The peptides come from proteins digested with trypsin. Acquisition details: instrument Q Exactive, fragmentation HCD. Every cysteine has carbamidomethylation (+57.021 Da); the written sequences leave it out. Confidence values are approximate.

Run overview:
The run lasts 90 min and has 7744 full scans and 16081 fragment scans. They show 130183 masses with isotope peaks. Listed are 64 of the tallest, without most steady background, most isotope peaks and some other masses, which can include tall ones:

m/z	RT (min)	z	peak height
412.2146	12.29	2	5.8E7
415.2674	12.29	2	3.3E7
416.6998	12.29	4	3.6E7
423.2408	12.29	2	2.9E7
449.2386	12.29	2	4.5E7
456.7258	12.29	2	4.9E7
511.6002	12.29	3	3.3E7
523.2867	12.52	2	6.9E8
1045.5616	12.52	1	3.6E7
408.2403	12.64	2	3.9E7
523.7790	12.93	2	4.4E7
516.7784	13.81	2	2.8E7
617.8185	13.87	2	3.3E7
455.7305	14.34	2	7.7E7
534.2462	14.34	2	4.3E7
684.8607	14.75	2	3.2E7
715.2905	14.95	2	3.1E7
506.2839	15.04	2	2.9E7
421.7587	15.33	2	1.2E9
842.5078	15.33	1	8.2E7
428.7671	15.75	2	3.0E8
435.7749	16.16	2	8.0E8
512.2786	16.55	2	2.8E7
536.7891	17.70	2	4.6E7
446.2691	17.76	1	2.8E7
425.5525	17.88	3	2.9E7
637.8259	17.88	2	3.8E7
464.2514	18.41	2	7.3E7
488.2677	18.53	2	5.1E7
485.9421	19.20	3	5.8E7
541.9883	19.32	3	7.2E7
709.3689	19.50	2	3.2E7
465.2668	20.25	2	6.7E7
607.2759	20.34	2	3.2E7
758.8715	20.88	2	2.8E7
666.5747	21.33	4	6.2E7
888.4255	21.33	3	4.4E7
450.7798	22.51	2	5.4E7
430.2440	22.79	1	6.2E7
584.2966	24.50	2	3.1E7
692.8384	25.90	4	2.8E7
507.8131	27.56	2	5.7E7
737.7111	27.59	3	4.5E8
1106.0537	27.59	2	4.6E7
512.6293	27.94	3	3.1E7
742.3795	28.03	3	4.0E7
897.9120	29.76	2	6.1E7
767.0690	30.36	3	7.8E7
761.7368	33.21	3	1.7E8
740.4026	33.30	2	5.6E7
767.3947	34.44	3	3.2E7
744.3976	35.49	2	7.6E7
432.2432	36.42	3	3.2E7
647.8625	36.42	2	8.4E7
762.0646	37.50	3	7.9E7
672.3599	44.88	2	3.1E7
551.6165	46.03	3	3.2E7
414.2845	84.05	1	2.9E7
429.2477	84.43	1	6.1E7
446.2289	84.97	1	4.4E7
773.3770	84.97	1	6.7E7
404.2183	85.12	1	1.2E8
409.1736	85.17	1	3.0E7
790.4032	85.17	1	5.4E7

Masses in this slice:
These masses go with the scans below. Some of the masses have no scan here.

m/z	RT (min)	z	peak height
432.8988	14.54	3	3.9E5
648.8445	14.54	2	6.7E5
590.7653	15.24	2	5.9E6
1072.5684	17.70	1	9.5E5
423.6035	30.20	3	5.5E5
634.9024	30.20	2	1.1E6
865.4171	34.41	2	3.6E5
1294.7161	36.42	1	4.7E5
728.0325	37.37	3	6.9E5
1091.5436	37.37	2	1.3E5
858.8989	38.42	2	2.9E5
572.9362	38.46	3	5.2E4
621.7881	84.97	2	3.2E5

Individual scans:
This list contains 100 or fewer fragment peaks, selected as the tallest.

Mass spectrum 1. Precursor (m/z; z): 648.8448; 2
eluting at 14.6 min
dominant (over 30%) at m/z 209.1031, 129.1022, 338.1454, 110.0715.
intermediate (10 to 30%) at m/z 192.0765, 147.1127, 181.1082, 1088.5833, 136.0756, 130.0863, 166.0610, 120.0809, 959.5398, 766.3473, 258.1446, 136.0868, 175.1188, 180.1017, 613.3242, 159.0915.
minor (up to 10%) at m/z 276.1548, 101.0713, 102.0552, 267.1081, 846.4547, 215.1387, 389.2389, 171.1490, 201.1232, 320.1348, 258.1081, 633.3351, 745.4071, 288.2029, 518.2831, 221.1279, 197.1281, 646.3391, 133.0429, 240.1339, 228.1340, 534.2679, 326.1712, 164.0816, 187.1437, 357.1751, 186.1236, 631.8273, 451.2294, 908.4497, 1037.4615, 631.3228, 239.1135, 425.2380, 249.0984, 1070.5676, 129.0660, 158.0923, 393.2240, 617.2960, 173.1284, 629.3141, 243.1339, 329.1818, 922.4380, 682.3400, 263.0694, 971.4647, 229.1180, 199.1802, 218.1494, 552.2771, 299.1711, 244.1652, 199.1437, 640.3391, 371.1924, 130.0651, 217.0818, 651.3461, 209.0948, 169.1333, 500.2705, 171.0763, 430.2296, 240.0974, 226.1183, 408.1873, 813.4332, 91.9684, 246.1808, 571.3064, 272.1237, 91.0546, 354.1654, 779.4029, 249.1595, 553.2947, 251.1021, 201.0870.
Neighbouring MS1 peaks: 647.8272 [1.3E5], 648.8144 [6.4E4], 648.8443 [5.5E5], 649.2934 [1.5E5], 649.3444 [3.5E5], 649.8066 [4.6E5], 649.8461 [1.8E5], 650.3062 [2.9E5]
Assignments: 147.1127: y1 +K; 276.1548: y2 +E; 389.2389: y3 +L; 518.2831: y4 +E; 646.3391: y5 +Q; 745.4071: y6 +V; 846.4547: y7 +T; 959.5398: y8 +L; 1088.5833: y9 +E; 613.3242: y10++ +H; 209.1031: b2 +AH; 338.1454: b3 +E; 451.2294: b4 +L; 552.2771: b5 +T; 651.3461: b6 +V; 779.4029: b7 +Q; 908.4497: b8 +E; 129.1022: y1-H2O; 130.0863: y1-NH3; 258.1446: y2-H2O; 500.2705: y4-H2O; 629.3141: y5-NH3; 1070.5676: y9-H2O; 320.1348: b3-H2O; 534.2679: b5-H2O; 633.3351: b6-H2O; 181.1082: a2; 173.1284: int. TV-CO; 187.1437: int. LT-CO; 197.1281: int. LT-H2O; 201.1232: int. TV; 215.1387: int. LT; 228.1340: int. VQ; 239.1135: int. HE-CO; 240.0974: int. QE-H2O; 243.1339: int. EL; 249.0984: int. HE-H2O; 258.1081: int. QE; 267.1081: int. HE; 329.1818: int. TVQ; 357.1751: int. VQE; 371.1924: int. QEL; 101.0713: imm. Q; 102.0552: imm. E; 110.0715: imm. H
Plausible peptides:
- AHELTVQELEK [very strong]

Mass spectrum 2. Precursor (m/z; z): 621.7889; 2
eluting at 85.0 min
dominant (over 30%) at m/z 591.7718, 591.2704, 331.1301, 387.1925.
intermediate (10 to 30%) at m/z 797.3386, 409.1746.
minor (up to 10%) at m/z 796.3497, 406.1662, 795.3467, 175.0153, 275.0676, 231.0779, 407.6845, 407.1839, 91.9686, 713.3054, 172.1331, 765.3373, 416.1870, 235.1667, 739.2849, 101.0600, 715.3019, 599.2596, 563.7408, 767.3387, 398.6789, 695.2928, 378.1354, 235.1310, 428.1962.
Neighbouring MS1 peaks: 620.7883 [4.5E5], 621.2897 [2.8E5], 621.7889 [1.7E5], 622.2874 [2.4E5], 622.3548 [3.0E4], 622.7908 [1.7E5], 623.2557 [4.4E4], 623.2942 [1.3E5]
Assignments: no assignments
Plausible peptides: no reliable match

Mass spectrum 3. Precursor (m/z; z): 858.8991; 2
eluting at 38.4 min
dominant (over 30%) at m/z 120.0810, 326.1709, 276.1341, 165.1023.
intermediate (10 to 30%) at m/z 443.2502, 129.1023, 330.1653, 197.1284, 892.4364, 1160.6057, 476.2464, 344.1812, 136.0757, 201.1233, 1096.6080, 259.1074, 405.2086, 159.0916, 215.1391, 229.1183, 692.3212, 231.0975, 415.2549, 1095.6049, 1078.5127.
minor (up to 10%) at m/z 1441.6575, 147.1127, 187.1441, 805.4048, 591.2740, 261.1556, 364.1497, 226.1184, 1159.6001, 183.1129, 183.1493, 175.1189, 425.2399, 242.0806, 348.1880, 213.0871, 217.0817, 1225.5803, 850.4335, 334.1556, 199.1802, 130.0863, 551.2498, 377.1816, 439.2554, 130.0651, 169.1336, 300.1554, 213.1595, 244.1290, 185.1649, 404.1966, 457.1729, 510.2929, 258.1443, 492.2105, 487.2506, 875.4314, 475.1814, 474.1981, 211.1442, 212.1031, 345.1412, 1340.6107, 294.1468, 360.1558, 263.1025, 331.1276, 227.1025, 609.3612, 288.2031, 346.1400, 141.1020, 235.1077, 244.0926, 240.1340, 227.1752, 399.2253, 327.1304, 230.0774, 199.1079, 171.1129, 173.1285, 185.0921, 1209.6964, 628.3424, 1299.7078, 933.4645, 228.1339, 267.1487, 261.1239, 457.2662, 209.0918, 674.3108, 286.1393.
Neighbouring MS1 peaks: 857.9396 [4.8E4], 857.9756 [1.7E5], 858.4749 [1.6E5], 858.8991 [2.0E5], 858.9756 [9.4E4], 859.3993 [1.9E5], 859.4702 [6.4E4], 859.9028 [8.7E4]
Assignments: 147.1127: y1 +K; 261.1556: y2 +N; 348.1880: y3 +S; 405.2086: y4 +G; 892.4364: y9; 1078.5127: y10 +W; 1225.5803: y11 +F; 1340.6107: y12 +D; 1441.6575: y13 +T; 276.1341: b2 +FQ; 377.1816: b3 +T; 492.2105: b4 +D; 129.1023: y1-H2O; 130.0863: y1-NH3; 244.1290: y2-NH3; 259.1074: b2-NH3; 360.1558: b3-NH3; 474.1981: b4-H2O; 475.1814: b4-NH3; 327.1304: int. QTD-H2O; 330.1653: int. ITD; 345.1412: int. QTD; 346.1400: int. TDF-H2O; 364.1497: int. TDF; 120.0810: imm. F; 159.0916: imm. W
Plausible peptides:
- FQTDFWAITDSGSNK [very strong]
Probably mixed in: ITEVIPLDLAVEQM(ox)K, charge 2, m/z 857.97; its peaks: 215.1391: b2; 294.1468: y2; 344.1812: b3; 443.2502: b4; 551.2498: y4; 1159.6001: y10

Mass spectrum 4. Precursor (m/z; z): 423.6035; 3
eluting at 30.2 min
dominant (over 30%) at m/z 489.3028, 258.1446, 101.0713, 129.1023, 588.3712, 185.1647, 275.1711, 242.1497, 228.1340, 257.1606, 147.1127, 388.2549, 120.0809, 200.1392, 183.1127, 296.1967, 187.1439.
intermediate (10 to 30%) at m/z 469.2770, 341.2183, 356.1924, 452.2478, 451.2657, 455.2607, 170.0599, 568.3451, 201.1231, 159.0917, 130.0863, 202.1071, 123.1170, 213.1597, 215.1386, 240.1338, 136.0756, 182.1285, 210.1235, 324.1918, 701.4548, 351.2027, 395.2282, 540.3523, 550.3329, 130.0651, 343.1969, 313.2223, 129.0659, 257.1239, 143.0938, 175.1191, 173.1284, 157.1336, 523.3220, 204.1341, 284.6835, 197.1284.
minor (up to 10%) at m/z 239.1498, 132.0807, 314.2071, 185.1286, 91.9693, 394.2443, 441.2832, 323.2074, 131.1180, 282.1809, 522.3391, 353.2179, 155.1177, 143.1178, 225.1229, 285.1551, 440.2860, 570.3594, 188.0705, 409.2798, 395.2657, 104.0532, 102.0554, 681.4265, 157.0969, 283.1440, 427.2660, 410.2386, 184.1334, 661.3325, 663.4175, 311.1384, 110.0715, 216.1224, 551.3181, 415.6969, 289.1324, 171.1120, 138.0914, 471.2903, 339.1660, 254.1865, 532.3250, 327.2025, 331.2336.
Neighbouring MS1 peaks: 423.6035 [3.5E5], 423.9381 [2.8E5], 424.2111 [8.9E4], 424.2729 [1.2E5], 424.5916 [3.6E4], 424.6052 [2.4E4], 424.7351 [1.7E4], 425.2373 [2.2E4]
Assignments: 147.1127: y1 +K; 275.1711: y2 +Q; 138.0914: y2++; 388.2549: y3 +L; 489.3028: y4 +T; 588.3712: y5 +V; 701.4548: y6 +L; 228.1340: b2 +QV; 341.2183: b3 +I; 469.2770: b5 +AG; 568.3451: b6 +V; 681.4265: b7 +L; 129.1023: y1-H2O; 130.0863: y1-NH3; 257.1606: y2-H2O; 258.1446: y2-NH3; 471.2903: y4-H2O; 570.3594: y5-H2O; 210.1235: b2-H2O; 323.2074: b3-H2O; 324.1918: b3-NH3; 394.2443: b4-H2O; 395.2282: b4-NH3; 451.2657: b5-H2O; 452.2478: b5-NH3; 550.3329: b6-H2O; 551.3181: b6-NH3; 663.4175: b7-H2O; 101.0713: a1; 200.1392: a2; 313.2223: a3; 441.2832: a5; 540.3523: a6; 129.0659: int. AG; 157.0969: int. GV; 157.1336: int. IA-CO; 173.1284: int. VT-CO; 183.1127: int. VT-H2O; 185.1286: int. IA; 185.1647: int. VI-CO; 187.1439: int. TL-CO; 197.1284: int. TL-H2O; 201.1231: int. VT; 213.1597: int. VI; 215.1386: int. TL; 242.1497: int. LQ; 296.1967: int. LVT-H2O; 314.2071: int. LVT; 343.1969: int. TLQ
Plausible peptides:
- QVIAGVLVTLQK [very strong]

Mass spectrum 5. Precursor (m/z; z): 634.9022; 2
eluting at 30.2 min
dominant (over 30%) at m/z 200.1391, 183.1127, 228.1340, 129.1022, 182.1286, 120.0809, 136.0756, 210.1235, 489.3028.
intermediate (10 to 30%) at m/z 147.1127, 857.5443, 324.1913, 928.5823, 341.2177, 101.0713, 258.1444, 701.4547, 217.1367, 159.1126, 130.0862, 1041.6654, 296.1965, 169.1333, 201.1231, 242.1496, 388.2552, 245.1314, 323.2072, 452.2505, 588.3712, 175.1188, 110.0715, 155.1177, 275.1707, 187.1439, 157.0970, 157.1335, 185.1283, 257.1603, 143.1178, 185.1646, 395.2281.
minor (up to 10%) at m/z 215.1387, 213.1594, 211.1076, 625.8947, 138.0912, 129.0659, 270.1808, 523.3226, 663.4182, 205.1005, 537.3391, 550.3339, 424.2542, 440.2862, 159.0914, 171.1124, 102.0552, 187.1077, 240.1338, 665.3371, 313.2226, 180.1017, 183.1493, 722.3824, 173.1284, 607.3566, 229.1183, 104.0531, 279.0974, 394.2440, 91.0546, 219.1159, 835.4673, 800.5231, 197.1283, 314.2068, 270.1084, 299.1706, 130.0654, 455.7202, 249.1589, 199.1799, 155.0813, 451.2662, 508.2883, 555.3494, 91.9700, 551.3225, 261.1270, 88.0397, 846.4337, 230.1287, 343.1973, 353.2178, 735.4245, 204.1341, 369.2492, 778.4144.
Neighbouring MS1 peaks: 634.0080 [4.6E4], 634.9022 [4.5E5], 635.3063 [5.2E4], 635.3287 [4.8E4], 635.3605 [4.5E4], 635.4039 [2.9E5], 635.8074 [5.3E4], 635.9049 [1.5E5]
The same neutral mass as scan 4, at another charge and at about the same time. Recurring here: that scan's b2, b3, y1, y2, y3, y4, y5 and y6.
Assignments: 147.1127: y1 +K; 275.1707: y2 +Q; 388.2552: y3 +L; 489.3028: y4 +T; 588.3712: y5 +V; 701.4547: y6 +L; 800.5231: y7 +V; 857.5443: y8 +G; 928.5823: y9 +A; 1041.6654: y10 +I; 228.1340: b2 +QV; 341.2177: b3 +I; 129.1022: y1-H2O; 130.0862: y1-NH3; 257.1603: y2-H2O; 258.1444: y2-NH3; 210.1235: b2-H2O; 211.1076: b2-NH3; 323.2072: b3-H2O; 324.1913: b3-NH3; 394.2440: b4-H2O; 395.2281: b4-NH3; 451.2662: b5-H2O; 452.2505: b5-NH3; 550.3339: b6-H2O; 551.3225: b6-NH3; 663.4182: b7-H2O; 101.0713: a1; 200.1391: a2; 313.2226: a3; 625.8947: p-H2O++; 129.0659: int. AG; 157.0970: int. GV; 157.1335: int. IA-CO; 173.1284: int. VT-CO; 183.1127: int. VT-H2O; 185.1283: int. IA; 185.1646: int. VI-CO; 187.1439: int. TL-CO; 197.1283: int. TL-H2O; 201.1231: int. VT; 213.1594: int. VI; 215.1387: int. TL; 242.1496: int. LQ; 270.1808: int. GVL; 296.1965: int. LVT-H2O; 314.2068: int. LVT; 343.1973: int. TLQ; 369.2492: int. GVLV
Plausible peptides:
- QVIAGVLVTLQK [very strong]

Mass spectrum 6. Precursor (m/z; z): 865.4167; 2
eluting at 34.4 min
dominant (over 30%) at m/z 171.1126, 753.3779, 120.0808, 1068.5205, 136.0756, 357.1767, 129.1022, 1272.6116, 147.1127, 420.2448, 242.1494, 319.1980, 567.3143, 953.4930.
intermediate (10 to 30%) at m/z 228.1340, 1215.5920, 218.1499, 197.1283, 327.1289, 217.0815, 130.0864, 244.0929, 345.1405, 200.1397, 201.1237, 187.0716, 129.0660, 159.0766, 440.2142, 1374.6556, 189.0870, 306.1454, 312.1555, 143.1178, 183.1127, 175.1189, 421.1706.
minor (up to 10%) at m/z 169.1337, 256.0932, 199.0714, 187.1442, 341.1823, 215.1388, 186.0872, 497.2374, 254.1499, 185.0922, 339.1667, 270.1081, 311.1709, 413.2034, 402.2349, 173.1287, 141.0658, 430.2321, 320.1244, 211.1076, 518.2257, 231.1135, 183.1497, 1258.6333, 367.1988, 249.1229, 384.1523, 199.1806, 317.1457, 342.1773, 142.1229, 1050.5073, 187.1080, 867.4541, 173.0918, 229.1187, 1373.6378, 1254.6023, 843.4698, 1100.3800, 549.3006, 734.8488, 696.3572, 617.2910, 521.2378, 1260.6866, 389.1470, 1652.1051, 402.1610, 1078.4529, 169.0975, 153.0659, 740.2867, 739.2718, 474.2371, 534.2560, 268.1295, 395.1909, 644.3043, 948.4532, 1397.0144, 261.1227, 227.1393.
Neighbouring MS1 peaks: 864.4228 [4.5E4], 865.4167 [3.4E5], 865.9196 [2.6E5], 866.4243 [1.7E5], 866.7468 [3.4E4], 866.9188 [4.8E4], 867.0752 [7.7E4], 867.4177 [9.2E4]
Assignments: 147.1127: y1 +K; 218.1499: y2 +A; 319.1980: y3 +T; 420.2448: y4 +T; 567.3143: y5 +F; 696.3572: y6 +E; 753.3779: y7 +G; 953.4930: y9 +SI; 1068.5205: y10 +D; 1215.5920: y11 +F; 1272.6116: y12 +G; 171.1126: b2 +LG; 242.1494: b3 +A; 357.1767: b4 +D; 129.1022: y1-H2O; 130.0864: y1-NH3; 200.1397: y2-H2O; 201.1237: y2-NH3; 402.2349: y4-H2O; 549.3006: y5-H2O; 1050.5073: y10-H2O; 1254.6023: y12-H2O; 339.1667: b4-H2O; 440.2142: b5-H2O; 497.2374: b6-H2O; 644.3043: b7-H2O; 143.1178: a2; 129.0660: int. GA; 141.0658: int. TG-H2O; 159.0766: int. TG; 173.0918: int. TA; 187.0716: int. AD; 189.0870: int. DT-CO; 199.0714: int. DT-H2O; 217.0815: int. DT; 231.1135: int. FT-H2O; 244.0929: int. GAD; 249.1229: int. FT; 306.1454: int. TGF; 320.1244: int. GFD; 345.1405: int. GADT; 421.1706: int. DTGF; 120.0808: imm. F
Plausible peptides:
- LGADTGFDSIGEFTTAK [very strong]

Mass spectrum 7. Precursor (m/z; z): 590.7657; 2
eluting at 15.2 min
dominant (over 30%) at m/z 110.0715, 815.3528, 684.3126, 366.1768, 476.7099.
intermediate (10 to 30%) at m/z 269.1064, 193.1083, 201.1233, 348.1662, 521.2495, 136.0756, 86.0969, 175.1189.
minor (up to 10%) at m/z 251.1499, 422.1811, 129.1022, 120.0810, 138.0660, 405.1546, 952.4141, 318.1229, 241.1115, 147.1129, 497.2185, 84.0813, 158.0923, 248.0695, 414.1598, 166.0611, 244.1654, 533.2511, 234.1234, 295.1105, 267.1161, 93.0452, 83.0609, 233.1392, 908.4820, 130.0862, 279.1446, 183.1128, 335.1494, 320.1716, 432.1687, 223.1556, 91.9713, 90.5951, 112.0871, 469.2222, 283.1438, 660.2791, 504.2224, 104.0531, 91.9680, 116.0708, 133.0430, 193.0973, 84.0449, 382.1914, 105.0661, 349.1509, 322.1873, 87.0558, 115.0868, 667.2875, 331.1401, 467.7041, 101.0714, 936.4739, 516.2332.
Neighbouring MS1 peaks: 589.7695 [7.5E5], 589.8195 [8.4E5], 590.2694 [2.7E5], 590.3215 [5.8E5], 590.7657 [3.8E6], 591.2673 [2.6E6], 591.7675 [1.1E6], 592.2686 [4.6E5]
Assignments: 175.1189: y1 +R; 335.1494: y2 +C; 422.1811: y3 +S; 521.2495: y4 +V; 684.3126: y5 +Y; 815.3528: y6 +M; 952.4141: y7 +H; 476.7099: y7++; 533.2511: y8++ +L; 366.1768: b3 +DLH; 497.2185: b4 +M; 660.2791: b5 +Y; 158.0923: y1-NH3; 318.1229: y2-NH3; 405.1546: y3-NH3; 504.2224: y4-NH3; 667.2875: y5-NH3; 467.7041: y7-H2O++; 348.1662: b3-H2O; 201.1233: a2; 469.2222: a4; 223.1556: int. LH-CO; 241.1115: int. HM-CO; 248.0695: int. SC; 251.1499: int. LH; 267.1161: int. MY-CO; 269.1064: int. HM; 295.1105: int. MY; 382.1914: int. LHM; 432.1687: int. HMY; 86.0969: imm. L/I; 104.0531: imm. M; 110.0715: imm. H; 112.0871: imm. R-NH3; 133.0430: imm. C(cam); 136.0756: imm. Y
Plausible peptides:
- DLHMYVSCR [very strong]

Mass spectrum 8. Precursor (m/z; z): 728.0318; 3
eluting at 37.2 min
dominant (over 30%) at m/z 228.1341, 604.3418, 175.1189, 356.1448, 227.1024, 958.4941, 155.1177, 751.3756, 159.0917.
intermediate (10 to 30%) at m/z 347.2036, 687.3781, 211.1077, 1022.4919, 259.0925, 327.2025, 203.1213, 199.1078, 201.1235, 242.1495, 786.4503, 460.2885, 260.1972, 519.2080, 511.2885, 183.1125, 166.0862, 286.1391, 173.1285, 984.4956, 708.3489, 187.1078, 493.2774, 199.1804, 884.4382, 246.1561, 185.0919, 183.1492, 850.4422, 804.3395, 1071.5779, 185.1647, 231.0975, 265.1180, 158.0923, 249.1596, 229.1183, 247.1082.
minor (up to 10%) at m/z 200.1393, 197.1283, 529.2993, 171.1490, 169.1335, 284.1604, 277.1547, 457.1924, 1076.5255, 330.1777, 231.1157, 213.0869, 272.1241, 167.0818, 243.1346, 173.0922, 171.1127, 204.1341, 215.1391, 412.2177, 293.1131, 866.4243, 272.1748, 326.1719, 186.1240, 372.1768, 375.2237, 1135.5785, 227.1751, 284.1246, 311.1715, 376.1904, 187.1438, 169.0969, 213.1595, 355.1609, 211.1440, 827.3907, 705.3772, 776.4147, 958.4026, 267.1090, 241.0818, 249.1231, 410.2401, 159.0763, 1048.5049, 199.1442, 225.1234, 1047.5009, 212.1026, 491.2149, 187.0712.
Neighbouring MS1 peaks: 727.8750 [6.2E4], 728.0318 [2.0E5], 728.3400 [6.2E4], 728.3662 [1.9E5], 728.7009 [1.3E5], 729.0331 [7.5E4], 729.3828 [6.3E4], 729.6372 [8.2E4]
Assignments: 175.1189: y1 +R; 246.1561: y2 +A; 347.2036: y3 +T; 460.2885: y4 +I; 604.3418: y6 +GS; 751.3756: y7 +M(ox); 376.1904: y7++; 850.4422: y8 +V; 1022.4919: y10 +GD; 1135.5785: y11 +L; 827.3907: y15++; 228.1341: b2 +VQ; 327.2025: b3 +V; 529.2993: b5 +TT; 884.4382: b8 +PEE; 1047.5009: b9 +Y; 158.0923: y1-NH3; 330.1777: y3-NH3; 687.3781: y7-CH4SO; 786.4503: y8-CH4SO; 958.4941: y10-CH4SO; 1071.5779: y11-CH4SO; 211.1077: b2-NH3; 410.2401: b4-H2O; 511.2885: b5-H2O; 866.4243: b8-H2O; 200.1393: a2; 272.1241: int. GDV; 286.1391: int. LGD; 356.1448: int. PEE; 457.1924: int. TPEE; 519.2080: int. PEEY; 1048.5049: b9 isotope
Plausible peptides:
- VQVTTPEEYLGDVM(ox)GSITAR [very strong]

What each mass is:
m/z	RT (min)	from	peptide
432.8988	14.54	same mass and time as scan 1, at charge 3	AHELTVQELEK
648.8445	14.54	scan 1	AHELTVQELEK
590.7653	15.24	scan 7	DLHMYVSCR
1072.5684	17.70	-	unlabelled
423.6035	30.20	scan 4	QVIAGVLVTLQK
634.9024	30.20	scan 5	QVIAGVLVTLQK
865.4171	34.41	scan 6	LGADTGFDSIGEFTTAK
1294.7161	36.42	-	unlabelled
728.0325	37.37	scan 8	VQVTTPEEYLGDVM(ox)GSITAR
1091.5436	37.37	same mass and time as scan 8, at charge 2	VQVTTPEEYLGDVM(ox)GSITAR
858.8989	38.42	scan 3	FQTDFWAITDSGSNK
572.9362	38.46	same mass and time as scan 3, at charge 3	FQTDFWAITDSGSNK
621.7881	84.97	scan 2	unlabelled